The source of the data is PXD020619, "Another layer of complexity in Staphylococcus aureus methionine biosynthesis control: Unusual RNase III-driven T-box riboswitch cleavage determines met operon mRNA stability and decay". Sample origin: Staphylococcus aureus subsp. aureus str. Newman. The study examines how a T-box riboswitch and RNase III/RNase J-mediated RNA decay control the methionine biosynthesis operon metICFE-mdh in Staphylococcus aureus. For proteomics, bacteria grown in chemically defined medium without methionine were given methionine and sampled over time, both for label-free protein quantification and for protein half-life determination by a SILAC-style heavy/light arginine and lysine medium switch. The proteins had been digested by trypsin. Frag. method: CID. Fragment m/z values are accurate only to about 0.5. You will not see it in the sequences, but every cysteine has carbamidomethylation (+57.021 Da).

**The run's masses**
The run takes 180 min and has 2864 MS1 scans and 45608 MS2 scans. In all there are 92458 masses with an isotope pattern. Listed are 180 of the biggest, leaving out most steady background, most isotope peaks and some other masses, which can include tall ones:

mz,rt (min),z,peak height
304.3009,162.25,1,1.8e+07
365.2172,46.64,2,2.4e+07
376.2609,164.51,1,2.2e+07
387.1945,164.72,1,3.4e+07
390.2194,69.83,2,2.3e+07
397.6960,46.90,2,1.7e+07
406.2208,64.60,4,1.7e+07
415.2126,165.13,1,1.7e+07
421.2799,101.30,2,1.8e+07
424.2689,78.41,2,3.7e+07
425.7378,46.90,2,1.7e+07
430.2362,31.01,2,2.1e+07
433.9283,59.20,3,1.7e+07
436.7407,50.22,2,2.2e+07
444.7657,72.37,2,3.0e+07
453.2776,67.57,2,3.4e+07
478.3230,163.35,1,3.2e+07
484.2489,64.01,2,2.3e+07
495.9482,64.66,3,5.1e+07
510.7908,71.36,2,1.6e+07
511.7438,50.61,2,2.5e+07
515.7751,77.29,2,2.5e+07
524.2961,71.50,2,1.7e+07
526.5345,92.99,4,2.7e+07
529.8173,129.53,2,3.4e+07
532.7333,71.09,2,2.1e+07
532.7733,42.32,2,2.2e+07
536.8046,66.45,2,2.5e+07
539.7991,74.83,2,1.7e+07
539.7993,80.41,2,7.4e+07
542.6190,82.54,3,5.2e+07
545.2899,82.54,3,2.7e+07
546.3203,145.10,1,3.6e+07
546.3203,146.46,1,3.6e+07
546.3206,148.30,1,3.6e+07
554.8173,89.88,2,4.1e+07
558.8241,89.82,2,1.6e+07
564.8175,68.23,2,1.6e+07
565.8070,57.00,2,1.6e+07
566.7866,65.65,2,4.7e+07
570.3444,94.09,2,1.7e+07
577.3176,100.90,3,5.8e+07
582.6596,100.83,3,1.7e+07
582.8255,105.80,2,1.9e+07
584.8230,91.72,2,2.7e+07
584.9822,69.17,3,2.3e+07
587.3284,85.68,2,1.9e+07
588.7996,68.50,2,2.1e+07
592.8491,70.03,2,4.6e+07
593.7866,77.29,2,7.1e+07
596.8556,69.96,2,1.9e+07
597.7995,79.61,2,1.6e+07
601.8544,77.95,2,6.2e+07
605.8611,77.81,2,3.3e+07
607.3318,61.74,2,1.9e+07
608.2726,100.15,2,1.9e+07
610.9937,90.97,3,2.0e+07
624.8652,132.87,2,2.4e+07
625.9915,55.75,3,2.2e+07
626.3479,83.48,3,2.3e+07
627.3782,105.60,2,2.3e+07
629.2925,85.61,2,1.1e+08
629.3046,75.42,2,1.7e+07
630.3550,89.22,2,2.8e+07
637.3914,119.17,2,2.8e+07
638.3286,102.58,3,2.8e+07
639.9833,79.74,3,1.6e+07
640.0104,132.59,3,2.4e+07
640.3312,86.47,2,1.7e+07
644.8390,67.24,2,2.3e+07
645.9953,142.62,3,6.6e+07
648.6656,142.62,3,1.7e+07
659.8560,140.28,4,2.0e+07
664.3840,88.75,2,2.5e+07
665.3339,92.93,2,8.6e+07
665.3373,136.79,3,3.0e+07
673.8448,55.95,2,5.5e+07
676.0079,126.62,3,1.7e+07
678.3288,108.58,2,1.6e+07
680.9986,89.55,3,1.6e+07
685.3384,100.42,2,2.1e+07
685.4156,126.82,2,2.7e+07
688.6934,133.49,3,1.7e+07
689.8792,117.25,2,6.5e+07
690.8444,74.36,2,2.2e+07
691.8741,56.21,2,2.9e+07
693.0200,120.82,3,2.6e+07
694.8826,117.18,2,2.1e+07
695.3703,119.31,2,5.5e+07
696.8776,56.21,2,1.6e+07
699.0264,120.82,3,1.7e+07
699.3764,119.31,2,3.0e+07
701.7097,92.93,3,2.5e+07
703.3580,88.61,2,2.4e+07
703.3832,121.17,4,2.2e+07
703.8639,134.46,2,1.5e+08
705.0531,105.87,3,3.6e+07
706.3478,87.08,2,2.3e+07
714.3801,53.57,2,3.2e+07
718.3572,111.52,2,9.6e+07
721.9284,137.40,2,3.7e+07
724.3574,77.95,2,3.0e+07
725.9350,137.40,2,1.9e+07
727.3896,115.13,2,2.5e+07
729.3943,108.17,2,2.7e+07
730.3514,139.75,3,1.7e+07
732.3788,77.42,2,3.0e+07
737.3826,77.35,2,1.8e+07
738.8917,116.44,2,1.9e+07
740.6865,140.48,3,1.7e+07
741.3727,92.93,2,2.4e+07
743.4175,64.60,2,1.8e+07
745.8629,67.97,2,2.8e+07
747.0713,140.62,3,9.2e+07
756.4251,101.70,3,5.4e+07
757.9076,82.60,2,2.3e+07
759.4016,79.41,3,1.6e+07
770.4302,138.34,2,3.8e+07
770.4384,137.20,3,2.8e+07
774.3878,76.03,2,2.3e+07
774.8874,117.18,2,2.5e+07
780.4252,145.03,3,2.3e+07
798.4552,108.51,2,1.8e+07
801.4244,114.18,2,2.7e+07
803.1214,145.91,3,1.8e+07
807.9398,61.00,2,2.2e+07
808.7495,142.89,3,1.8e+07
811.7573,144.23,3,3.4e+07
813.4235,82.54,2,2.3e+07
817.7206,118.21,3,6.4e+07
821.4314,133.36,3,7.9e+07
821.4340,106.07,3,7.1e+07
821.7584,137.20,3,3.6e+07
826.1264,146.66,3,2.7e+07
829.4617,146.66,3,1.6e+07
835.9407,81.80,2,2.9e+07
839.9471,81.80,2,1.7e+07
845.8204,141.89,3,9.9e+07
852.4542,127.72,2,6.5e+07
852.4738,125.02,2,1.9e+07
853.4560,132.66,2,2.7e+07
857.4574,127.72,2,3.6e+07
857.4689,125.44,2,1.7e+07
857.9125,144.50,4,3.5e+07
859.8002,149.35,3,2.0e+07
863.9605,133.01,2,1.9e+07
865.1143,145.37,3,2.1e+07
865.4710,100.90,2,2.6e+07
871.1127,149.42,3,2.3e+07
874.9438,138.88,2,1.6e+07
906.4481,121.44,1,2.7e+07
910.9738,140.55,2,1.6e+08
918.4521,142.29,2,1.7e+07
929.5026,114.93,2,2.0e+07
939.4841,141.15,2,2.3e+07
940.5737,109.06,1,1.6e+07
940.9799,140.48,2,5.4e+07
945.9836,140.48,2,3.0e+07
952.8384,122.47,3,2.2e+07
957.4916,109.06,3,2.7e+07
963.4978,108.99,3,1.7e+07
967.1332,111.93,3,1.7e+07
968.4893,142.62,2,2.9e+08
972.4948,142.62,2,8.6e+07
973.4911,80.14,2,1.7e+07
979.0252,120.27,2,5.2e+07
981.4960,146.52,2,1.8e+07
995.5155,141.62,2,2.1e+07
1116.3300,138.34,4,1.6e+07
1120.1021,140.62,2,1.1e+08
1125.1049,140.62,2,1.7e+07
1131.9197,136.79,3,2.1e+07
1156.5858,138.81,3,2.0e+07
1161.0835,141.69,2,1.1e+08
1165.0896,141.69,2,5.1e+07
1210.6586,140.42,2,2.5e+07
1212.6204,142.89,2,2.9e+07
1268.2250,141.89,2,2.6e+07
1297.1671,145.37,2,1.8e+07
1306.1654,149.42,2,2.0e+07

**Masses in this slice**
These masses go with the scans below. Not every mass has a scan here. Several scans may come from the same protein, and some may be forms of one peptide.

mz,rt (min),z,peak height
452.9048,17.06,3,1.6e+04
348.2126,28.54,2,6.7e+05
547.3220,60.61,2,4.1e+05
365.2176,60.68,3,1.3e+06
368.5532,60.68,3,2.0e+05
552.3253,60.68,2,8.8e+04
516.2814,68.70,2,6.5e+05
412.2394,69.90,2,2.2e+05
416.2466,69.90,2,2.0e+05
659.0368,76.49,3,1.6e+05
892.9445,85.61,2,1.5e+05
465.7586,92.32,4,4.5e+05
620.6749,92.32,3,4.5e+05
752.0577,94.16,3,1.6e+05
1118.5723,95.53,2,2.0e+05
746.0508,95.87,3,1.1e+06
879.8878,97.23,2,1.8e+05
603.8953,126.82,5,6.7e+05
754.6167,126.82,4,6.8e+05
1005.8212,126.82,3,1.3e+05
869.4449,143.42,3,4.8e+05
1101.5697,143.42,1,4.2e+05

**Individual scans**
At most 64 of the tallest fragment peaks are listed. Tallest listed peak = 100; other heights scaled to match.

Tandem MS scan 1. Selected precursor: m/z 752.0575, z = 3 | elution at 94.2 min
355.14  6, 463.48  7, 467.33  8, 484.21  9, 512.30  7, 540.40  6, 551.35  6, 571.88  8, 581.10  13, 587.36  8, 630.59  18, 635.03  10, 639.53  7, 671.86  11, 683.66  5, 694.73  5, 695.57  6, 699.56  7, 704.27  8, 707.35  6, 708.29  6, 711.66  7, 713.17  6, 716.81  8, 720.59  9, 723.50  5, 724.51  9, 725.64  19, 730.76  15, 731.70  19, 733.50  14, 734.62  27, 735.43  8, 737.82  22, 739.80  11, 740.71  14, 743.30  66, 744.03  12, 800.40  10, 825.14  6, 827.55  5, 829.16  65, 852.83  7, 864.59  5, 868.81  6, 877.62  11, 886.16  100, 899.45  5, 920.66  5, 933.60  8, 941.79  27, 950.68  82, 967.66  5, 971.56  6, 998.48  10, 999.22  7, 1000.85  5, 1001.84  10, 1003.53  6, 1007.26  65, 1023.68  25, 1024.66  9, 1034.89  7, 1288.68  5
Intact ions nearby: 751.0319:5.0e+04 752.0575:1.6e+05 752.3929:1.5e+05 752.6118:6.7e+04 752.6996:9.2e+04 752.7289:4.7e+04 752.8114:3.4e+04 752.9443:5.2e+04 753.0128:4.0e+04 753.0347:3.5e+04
Labelled peaks: 1023.68: y10, 512.30: y10(2+), 581.10: y11(2+) +H, 630.59: y12(2+) +V, 743.30: y14(2+) +PE, 800.40: y15(2+) +N, 829.16: y16(2+) +G, 886.16: y17(2+) +N, 950.68: y18(2+) +E, 1007.26: y19(2+) +L, 671.86: y19(3+), 355.14: b3 +(+26.02)-TNL, 484.21: b4 +E, 540.40: y5-H2O, 571.88: y11-H2O(2+), 734.62: y14-H2O(2+), 1024.66: y10+i
Matches:
* (+26.02)-TNLENGNPEVHPGPTLLNVGR, favoured, 65%

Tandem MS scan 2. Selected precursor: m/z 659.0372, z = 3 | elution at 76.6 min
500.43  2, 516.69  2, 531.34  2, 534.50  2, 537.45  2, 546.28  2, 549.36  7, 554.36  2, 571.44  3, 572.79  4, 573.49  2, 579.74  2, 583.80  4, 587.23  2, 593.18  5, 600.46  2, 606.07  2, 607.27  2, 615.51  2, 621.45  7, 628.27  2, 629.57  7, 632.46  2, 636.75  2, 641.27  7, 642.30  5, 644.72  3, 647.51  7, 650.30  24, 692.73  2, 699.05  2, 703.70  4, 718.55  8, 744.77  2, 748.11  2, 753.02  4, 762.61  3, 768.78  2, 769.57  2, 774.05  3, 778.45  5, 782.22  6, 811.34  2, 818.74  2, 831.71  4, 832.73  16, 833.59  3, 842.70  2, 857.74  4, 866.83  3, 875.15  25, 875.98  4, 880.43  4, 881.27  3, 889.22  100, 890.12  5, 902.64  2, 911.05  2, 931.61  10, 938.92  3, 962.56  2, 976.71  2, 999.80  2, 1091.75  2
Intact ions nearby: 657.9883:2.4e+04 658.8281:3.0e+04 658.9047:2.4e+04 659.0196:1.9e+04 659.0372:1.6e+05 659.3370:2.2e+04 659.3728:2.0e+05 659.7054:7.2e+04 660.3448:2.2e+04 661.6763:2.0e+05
Labelled peaks: 571.44: y5, 718.55: y6 +F, 500.43: y9(2+) +PAL, 650.30: y12(2+) +AND, 699.05: y13(2+) +P, 832.73: y15(2+) +TR(+10.01), 889.22: y16(2+) +I
Matches:
* VVITR(+10.01)PANDPALFESTVK(+8.01), secure, 99%

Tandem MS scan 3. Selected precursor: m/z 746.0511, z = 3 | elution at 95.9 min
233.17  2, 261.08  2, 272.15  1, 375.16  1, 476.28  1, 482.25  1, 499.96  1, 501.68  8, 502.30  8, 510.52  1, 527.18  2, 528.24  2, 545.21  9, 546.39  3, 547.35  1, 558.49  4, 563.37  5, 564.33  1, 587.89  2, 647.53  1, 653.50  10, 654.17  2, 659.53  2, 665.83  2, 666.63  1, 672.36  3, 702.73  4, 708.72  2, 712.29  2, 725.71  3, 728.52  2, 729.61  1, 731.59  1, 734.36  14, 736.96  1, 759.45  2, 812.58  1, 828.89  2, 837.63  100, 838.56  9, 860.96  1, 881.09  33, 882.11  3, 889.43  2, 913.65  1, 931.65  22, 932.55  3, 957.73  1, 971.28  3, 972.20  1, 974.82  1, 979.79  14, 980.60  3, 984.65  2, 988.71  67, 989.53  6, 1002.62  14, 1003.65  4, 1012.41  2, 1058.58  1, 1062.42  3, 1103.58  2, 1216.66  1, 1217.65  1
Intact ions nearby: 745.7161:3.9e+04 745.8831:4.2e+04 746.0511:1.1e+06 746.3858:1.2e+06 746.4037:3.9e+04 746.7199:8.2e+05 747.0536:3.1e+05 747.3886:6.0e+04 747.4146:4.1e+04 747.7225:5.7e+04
Labelled peaks: 1002.62: y9, 501.68: y9(2+), 558.49: y10(2+) +I, 837.63: y15(2+), 881.09: y16(2+) +S, 587.89: y16(3+), 931.65: y17(2+) +T, 988.71: y18(2+) +N, 659.53: y18(3+), 1062.42: y19(2+) +F, 261.08: b2 +LF, 563.37: b5 +NTS, 979.79: y18-H2O(2+), 653.50: y18-H2O(3+), 545.21: b5-H2O, 1103.58: b10-H2O, 233.17: a2, 734.36: y6-NH3 or b14-H2O(2+), 546.39: b5-H2O+i, 564.33: b5+i, 1003.65: y9+i
Matches:
* LFNTSPVFSQIPGPNHVESR(+10.01), secure, 99%

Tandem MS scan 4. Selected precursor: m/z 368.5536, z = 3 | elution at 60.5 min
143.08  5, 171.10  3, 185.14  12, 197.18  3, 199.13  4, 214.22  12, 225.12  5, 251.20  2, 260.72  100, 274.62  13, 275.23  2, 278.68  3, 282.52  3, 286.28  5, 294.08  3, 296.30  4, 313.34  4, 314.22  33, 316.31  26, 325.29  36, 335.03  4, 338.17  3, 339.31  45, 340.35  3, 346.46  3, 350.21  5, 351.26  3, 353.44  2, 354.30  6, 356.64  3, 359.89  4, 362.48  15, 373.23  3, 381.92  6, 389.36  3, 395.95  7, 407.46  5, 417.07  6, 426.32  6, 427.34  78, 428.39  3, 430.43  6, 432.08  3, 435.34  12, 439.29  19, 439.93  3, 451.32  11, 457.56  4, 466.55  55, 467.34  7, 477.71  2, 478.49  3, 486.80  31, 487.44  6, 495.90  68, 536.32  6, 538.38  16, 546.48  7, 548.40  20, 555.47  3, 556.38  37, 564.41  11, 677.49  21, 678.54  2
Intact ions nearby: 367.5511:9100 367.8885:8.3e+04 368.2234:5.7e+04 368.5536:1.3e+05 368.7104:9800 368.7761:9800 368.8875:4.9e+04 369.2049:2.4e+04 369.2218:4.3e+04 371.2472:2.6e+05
Labelled peaks: 185.14: y1 +R(+10.01), 314.22: y2 +E, 427.34: y3 +L, 214.22: y3(2+), 556.38: y4 +E, 278.68: y4(2+), 439.29: y7(2+) +HAI, 495.90: y8(2+) +L, 435.34: b4, 548.40: b5 +I, 274.62: b5(2+), 677.49: b6 +E, 339.31: b6(2+), 538.38: y4-H2O, 451.32: b8-H2O(2+), 428.39: y3+i, 678.54: b6+i
Matches:
* LLHAIELER(+10.01), secure, 99%

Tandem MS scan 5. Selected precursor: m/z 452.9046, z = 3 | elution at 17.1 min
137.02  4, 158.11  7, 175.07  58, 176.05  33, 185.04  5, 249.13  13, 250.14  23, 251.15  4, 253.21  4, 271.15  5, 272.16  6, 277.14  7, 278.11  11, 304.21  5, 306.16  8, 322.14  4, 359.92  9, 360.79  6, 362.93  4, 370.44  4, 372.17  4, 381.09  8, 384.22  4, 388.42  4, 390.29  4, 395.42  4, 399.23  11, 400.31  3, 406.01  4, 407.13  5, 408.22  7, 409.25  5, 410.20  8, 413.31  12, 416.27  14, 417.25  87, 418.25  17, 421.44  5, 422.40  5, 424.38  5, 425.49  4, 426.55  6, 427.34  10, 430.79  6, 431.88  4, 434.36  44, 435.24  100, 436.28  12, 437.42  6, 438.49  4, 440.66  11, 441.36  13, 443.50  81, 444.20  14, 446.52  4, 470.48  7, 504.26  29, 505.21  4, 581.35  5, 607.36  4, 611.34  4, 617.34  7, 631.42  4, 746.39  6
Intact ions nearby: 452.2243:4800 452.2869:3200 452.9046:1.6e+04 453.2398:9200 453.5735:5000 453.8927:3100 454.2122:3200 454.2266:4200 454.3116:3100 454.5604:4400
Labelled peaks: 175.07: y1 +R, 417.25: y4 +GGQ, 504.26: y5 +S, 617.34: y6 +L, 746.39: y7 +E, 271.15: b2 +NR, 399.23: b3 +K, 249.13: b4(2+) +P, 611.34: b5 +D, 306.16: b5(2+), 427.34: b7(2+) +EL, 158.11: y1-NH3, 400.31: b3+i, 418.25: y4+i, 505.21: y5+i
Matches:
* NRKPDELSGGQR, secure, 99%

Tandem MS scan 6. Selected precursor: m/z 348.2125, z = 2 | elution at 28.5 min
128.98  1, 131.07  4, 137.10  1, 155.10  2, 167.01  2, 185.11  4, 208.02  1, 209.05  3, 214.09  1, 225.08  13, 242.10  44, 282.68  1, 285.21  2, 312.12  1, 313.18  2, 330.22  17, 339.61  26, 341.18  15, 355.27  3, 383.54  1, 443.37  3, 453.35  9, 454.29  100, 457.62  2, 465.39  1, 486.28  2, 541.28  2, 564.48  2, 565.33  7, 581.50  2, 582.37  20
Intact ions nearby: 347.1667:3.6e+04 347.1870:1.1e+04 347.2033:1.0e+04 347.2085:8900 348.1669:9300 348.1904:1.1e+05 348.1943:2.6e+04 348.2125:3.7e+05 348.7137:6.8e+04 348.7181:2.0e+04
Labelled peaks: 155.10: y1 +K(+8.01), 454.29: y4 +DAL, 242.10: b3 +AVA, 541.28: b6 +DAL, 225.08: b3-NH3
Matches:
* AVADALK(+8.01), favoured, 80%

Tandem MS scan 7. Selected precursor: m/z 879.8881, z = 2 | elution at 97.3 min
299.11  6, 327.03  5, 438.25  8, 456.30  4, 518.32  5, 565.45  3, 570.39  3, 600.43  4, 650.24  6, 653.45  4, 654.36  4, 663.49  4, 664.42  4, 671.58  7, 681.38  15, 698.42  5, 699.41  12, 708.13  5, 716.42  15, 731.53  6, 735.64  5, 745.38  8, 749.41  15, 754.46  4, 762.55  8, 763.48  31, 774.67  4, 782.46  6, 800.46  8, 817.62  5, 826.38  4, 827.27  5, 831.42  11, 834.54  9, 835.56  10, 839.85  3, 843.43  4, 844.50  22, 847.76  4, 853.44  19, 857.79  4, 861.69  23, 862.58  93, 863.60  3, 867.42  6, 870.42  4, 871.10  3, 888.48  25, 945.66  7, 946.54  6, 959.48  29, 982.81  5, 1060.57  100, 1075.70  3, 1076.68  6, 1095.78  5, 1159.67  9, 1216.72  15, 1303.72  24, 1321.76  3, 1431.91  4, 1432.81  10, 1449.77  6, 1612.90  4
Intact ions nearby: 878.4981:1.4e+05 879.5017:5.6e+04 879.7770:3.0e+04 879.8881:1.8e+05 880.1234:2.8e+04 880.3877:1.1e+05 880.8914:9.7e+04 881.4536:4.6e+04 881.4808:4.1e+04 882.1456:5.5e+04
Labelled peaks: 716.42: y6, 831.42: y7 +D, 888.48: y8 +G, 959.48: y9 +A, 1060.57: y10 +T, 1159.67: y11 +V, 1216.72: y12 +G, 1303.72: y13 +S, 1432.81: y14 +E, 456.30: b3 +YYE, 699.41: b6 +SGV, 800.46: b7 +T, 1321.76: b12, 1449.77: b14 +GA, 1612.90: b15 +Y, 698.42: y6-H2O, 870.42: y8-H2O, 681.38: b6-H2O, 782.46: b7-H2O, 853.44: b8-H2O, 871.10: precursor-H2O(2+)
Matches:
* YYESGVTAGDFMGAYK, secure, 99%

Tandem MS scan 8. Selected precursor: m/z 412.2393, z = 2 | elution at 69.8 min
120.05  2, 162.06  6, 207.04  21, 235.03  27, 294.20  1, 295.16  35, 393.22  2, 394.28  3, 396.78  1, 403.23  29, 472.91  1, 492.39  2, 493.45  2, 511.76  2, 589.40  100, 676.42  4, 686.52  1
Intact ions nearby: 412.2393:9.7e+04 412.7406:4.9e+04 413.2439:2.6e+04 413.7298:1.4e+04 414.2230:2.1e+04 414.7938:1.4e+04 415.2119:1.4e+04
Labelled peaks: 294.20: y2 +FK, 393.22: y3 +V, 589.40: y5 +PV, 295.16: y5(2+), 676.42: y6 +S, 235.03: b2 +FS, 207.04: a2, 403.23: precursor-H2O(2+)
Matches:
* FSPVVFK, secure, 99%

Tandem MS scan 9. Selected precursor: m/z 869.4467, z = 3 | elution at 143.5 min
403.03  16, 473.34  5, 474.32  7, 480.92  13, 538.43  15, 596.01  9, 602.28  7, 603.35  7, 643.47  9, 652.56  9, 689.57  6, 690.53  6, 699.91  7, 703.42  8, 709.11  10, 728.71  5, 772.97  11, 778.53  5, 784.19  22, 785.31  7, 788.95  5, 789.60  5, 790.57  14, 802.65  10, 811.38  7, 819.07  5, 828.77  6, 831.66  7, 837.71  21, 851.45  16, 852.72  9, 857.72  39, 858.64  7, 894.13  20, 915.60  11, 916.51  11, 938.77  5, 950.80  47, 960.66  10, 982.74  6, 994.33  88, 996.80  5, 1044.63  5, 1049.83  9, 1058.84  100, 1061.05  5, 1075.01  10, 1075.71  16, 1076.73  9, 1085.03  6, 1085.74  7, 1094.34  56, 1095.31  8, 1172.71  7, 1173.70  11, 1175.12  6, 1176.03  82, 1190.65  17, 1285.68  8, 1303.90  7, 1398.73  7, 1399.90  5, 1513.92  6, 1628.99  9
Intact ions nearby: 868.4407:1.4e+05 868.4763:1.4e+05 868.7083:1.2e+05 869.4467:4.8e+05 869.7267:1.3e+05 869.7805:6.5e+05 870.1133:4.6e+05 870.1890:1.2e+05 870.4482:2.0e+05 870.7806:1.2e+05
Labelled peaks: 703.42: y6, 790.57: y7 +S, 960.66: y9 +GL, 480.92: y9(2+), 1075.71: y10 +D, 538.43: y10(2+), 596.01: y11(2+) +D, 772.97: y14(2+) +QLI, 837.71: y15(2+) +E, 894.13: y16(2+) +L, 950.80: y17(2+) +L, 994.33: y18(2+) +S, 1058.84: y19(2+) +E, 1094.34: y20(2+) +A, 1176.03: y21(2+) +Y, 784.19: y21(3+), 852.72: b15(2+), 1049.83: y19-H2O(2+), 474.32: b4-NH3, 602.28: b5-H2O, 603.35: b5-NH3, 915.60: b8-H2O, 1044.63: b9-H2O, 1513.92: b13-H2O, 643.47: b11-H2O(2+) or y12-H2O(2+), 652.56: y12(2+) or b11(2+), 709.11: y13(2+) or b12(2+), 1173.70: y11-NH3 or b10-NH3, 1190.65: y11 or b10, 1285.68: b11-H2O or y12-H2O, 1076.73: y10+i
Matches:
* QQYAESLLEQLIDDGLSGEELKK, secure, 99%

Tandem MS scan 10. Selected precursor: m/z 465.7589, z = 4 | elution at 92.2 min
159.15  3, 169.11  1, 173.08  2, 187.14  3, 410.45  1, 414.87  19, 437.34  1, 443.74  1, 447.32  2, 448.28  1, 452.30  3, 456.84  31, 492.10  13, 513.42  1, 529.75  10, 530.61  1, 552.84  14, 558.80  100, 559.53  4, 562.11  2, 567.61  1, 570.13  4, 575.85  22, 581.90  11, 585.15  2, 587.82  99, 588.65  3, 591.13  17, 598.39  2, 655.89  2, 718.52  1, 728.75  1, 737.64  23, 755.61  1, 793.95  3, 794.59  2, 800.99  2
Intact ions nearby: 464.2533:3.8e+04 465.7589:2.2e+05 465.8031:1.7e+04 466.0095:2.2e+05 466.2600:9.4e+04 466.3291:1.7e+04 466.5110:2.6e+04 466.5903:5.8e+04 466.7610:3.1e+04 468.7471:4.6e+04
Labelled peaks: 737.64: y12(2+), 492.10: y12(3+), 793.95: y13(2+) +I, 558.80: y14(3+) +S, 587.82: y15(3+) +S, 187.14: b2 +VS, 800.99: b14(2+), 552.84: y14-H2O(3+), 581.90: y15-H2O(3+), 159.15: a2, 529.75: y9(2+) or y13(3+)
Matches:
* VSSIYDHLVKEESLIK, secure, 99%

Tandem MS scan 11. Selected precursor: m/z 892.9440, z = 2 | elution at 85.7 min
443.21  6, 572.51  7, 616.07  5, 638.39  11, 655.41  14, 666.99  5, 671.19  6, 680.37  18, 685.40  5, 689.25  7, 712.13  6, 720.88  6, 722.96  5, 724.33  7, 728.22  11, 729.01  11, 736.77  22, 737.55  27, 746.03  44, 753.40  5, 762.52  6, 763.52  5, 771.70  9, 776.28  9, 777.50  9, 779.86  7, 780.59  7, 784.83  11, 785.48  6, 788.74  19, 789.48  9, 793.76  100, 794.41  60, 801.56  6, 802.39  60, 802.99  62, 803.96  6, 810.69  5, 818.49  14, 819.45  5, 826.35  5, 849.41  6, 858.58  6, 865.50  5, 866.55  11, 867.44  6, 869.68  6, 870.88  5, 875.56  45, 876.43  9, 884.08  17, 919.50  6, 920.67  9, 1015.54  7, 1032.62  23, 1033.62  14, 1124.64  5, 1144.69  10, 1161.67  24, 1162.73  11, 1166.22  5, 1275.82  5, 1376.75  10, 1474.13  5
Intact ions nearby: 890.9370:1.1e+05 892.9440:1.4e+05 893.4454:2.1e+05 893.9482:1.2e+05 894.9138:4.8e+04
Labelled peaks: 753.40: y6, 866.55: y7 +L, 655.41: b5, 818.49: b6 +Y, 919.50: b7 +T, 1032.62: b8 +L, 1161.67: b9 +E, 1275.82: b10 +N, 1376.75: b11 +T, 746.03: b12(2+) +N, 802.39: b13(2+) +I, 849.41: y7-NH3, 638.39: b5-NH3, 801.56: b6-NH3, 1015.54: b8-NH3, 1144.69: b9-NH3, 884.08: precursor-H2O(2+), 819.45: b6+i, 867.44: y7+i, 1033.62: b8+i, 1162.73: b9+i
Matches:
* QRIEQYTLENTNIY, secure, 99%

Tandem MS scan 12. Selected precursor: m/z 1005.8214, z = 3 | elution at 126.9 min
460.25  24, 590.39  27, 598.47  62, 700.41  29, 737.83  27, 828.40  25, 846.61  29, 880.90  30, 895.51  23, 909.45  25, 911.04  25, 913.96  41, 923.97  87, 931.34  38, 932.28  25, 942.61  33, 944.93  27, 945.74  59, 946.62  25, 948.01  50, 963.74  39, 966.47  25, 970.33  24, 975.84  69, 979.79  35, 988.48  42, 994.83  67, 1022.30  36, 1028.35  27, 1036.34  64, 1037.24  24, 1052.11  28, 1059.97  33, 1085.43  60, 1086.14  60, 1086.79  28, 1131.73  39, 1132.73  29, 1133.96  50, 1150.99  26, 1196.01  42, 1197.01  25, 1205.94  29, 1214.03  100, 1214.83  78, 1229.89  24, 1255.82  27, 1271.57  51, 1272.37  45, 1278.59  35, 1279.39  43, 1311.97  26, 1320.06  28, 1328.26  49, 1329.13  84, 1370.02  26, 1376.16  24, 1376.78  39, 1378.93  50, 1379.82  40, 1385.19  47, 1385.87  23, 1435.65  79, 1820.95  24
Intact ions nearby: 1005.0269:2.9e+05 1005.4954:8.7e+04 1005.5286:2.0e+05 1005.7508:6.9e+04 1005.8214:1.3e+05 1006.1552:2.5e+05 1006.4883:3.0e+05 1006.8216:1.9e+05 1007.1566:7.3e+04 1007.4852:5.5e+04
Labelled peaks: 460.25: y4, 846.61: y7 +KEE, 945.74: y8 +V, 598.47: y10(2+) +HL, 737.83: y12(2+) +YD, 880.90: y15(2+) +SSI, 994.83: y17(2+) +KV, 1052.11: y18(2+) +D, 1133.96: y19(2+) +Y, 1271.57: y21(2+) +DC, 1328.26: y22(2+) +N, 590.39: b5, 1028.35: b8 +CYD, 1820.95: b15, 911.04: b15(2+), 979.79: b16(2+) +H, 1036.34: b17(2+) +L, 1085.43: b18(2+) +V, 1278.59: b21(2+) +KEE, 1378.93: b23(2+) +SL, 1435.65: b24(2+) +I, 700.41: y6-H2O, 970.33: b16-H2O(2+), 828.40: y7-H2O or y14-H2O(2+), 1214.03: b20(2+) or y20(2+), 1370.02: b23-H2O(2+) or b23-NH3(2+), 1376.16: y23-NH3(2+) or y23-H2O(2+), 946.62: y8+i
Matches:
* SCLNDCYDKVSSIYDHLVKEESLIK, secure, 99%

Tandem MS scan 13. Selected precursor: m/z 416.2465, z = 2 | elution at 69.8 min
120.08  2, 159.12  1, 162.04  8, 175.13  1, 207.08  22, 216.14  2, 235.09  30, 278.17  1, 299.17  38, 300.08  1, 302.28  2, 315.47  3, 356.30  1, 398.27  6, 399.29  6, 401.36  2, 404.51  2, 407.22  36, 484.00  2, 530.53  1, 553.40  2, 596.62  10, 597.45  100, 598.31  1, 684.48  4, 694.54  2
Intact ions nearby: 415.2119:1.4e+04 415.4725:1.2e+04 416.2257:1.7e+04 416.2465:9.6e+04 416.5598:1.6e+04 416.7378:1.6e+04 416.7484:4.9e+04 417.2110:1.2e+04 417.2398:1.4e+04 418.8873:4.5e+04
Relative to scan 8, this peptide measures about 8.01 Da heavier. Recurring here: scan 8's b2. Shifted by that mass, divided by the ion's charge: scan 8's y2 to 302.28, y3 to 401.36, y5 to 597.45, y5(2+) to 299.17, y6 to 684.48.
Labelled peaks: 302.28: y2 +FK(+8.01), 401.36: y3 +V, 597.45: y5 +PV, 299.17: y5(2+), 684.48: y6 +S, 235.09: b2 +FS, 207.08: a2, 407.22: precursor-H2O(2+), 598.31: y5+i
Matches:
* FSPVVFK(+8.01), secure, 98%

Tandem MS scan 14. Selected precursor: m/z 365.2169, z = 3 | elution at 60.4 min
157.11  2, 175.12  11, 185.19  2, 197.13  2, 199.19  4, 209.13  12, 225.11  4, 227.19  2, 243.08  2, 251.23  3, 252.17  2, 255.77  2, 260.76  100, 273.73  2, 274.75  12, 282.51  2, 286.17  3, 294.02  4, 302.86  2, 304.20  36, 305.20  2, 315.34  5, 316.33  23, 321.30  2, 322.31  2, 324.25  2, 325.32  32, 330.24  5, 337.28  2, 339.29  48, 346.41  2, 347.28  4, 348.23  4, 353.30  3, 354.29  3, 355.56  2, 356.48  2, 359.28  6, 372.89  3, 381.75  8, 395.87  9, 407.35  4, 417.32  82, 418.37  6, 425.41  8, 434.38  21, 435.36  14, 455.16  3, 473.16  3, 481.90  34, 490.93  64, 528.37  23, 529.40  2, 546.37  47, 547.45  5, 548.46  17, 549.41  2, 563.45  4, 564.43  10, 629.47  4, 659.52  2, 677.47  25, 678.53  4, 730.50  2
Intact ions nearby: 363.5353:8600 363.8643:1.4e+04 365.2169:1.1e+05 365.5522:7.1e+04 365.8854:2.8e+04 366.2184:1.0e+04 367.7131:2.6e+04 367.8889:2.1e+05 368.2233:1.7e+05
Relative to scan 4, the neutral mass is about 10.01 Da lighter. Recurring here: that scan's b5, b5(2+), b6 and b6(2+). Shifted by that mass, divided by the ion's charge: that scan's y1 to 175.12, y2 to 304.20, y3 to 417.32, y4 to 546.37, y4(2+) to 273.73.
Labelled peaks: 175.12: y1 +R, 304.20: y2 +E, 417.32: y3 +L, 546.37: y4 +E, 273.73: y4(2+), 730.50: y6 +AI, 434.38: y7(2+) +H, 490.93: y8(2+) +L, 227.19: b2 +LL, 548.46: b5 +HAI, 274.75: b5(2+), 677.47: b6 +E, 339.29: b6(2+), 395.87: b7(2+) +L, 286.17: y2-H2O, 528.37: y4-H2O, 418.37: y3+i, 529.40: y4-H2O+i, 547.45: y4+i, 549.41: b5+i, 678.53: b6+i
Matches:
* LLHAIELER, secure, 99%

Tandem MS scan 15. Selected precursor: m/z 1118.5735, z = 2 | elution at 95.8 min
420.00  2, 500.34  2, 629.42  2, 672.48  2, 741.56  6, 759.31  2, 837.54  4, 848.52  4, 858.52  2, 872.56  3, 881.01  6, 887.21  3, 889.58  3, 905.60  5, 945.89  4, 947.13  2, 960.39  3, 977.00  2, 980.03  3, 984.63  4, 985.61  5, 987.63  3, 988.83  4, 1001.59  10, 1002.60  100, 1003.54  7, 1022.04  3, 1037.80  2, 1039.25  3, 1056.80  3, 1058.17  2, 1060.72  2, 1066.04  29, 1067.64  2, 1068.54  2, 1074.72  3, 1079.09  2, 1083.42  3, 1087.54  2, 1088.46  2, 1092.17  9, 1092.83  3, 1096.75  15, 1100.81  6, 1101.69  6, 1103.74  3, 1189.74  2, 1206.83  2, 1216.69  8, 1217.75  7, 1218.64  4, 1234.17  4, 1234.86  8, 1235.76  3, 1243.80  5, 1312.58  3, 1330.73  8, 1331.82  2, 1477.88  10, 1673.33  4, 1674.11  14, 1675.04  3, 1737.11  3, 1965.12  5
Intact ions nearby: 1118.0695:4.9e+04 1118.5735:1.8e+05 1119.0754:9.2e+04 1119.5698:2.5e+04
The same neutral mass as scan 3, at another charge and at about the same time. Shared peaks include that scan's y9, y15(2+), y16(2+) and y18(2+).
Labelled peaks: 500.34: y4, 848.52: y7 +PNH, 905.60: y8 +G, 1002.60: y9 +P, 1243.80: y11 +QI, 1330.73: y12 +S, 1477.88: y13 +F, 1674.11: y15 +PV, 837.54: y15(2+), 881.01: y16(2+) +S, 988.83: y18(2+) +NT, 1234.86: b11, 1331.82: b12 +P, 1737.11: b16, 1965.12: b18 +VE, 984.63: y9-H2O, 985.61: y9-NH3, 741.56: b7-H2O, 889.58: b8-NH3, 1103.74: b10-H2O, 1216.69: b11-H2O, 1206.83: a11, 1003.54: y9+i, 1235.76: b11+i, 1675.04: y15+i
Matches:
* LFNTSPVFSQIPGPNHVESR(+10.01), secure, 99%

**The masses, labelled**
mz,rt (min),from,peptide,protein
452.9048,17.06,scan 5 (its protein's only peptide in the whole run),NRKPDELSGGQR,Carnitine transport ATP-binding protein OpuCA (A0A0H3K7J7) (rests on one peptide)
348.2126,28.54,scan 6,AVADALK(+8.01) (uncertain),"Dihydrolipoamide acetyltransferase component of pyruvate dehydrogenase complex (A0A0H3K8P0), if the peptide is right"
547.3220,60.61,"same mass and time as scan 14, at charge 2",LLHAIELER,"6-phosphogluconate dehydrogenase, decarboxylating (A0A0H3KID5)"
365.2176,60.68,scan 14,LLHAIELER,"6-phosphogluconate dehydrogenase, decarboxylating (A0A0H3KID5)"
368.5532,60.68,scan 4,LLHAIELER(+10.01),"6-phosphogluconate dehydrogenase, decarboxylating (A0A0H3KID5)"
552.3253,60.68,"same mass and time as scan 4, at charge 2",LLHAIELER(+10.01),"6-phosphogluconate dehydrogenase, decarboxylating (A0A0H3KID5)"
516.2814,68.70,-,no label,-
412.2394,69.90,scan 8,FSPVVFK,Dihydrolipoamide acetyltransferase component of pyruvate dehydrogenase complex (A0A0H3K8P0)
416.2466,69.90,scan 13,FSPVVFK(+8.01),Dihydrolipoamide acetyltransferase component of pyruvate dehydrogenase complex (A0A0H3K8P0)
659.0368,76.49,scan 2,VVITR(+10.01)PANDPALFESTVK(+8.01),Uncharacterized protein (A0A0H3K9L8)
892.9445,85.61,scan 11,QRIEQYTLENTNIY,Dihydrolipoamide acetyltransferase component of pyruvate dehydrogenase complex (A0A0H3K8P0)
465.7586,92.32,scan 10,VSSIYDHLVKEESLIK,"6-phosphogluconate dehydrogenase, decarboxylating (A0A0H3KID5)"
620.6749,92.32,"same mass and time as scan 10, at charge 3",VSSIYDHLVKEESLIK,"6-phosphogluconate dehydrogenase, decarboxylating (A0A0H3KID5)"
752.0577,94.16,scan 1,(+26.02)-TNLENGNPEVHPGPTLLNVGR (uncertain),"6-phosphogluconate dehydrogenase, decarboxylating (A0A0H3KID5), if the peptide is right"
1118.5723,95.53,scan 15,LFNTSPVFSQIPGPNHVESR(+10.01),"6-phosphogluconate dehydrogenase, decarboxylating (A0A0H3KID5)"
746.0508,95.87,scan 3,LFNTSPVFSQIPGPNHVESR(+10.01),"6-phosphogluconate dehydrogenase, decarboxylating (A0A0H3KID5)"
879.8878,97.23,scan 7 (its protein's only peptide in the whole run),YYESGVTAGDFMGAYK,NWMN_0963 (rests on one peptide)
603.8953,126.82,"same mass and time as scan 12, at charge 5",SCLNDCYDKVSSIYDHLVKEESLIK,"6-phosphogluconate dehydrogenase, decarboxylating (A0A0H3KID5)"
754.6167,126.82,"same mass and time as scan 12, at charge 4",SCLNDCYDKVSSIYDHLVKEESLIK,"6-phosphogluconate dehydrogenase, decarboxylating (A0A0H3KID5)"
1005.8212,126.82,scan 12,SCLNDCYDKVSSIYDHLVKEESLIK,"6-phosphogluconate dehydrogenase, decarboxylating (A0A0H3KID5)"
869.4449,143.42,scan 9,QQYAESLLEQLIDDGLSGEELKK,Uncharacterized protein (A0A0H3K9L8)
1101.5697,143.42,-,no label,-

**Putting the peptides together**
- Scans 2 and 9: 2 peptides of Uncharacterized protein (NWMN_2002, A0A0H3K9L8). These scans cover residues 87-104 and 126-148 of its 167 residues.
- Scans 3, 4, 10, 12, 14 and 15: 4 peptides of 6-phosphogluconate dehydrogenase, decarboxylating (NWMN_2201, A0A0H3KID5). These scans cover residues 167-191, 233-241 and 277-296 of its 360 residues. Scan 1 may belong here too.
- Scans 8, 11 and 13: 2 peptides of Dihydrolipoamide acetyltransferase component of pyruvate dehydrogenase complex (NWMN_1421, A0A0H3K8P0). These scans cover residues 124-130 and 411-424 of its 424 residues. Scan 6 may belong here too.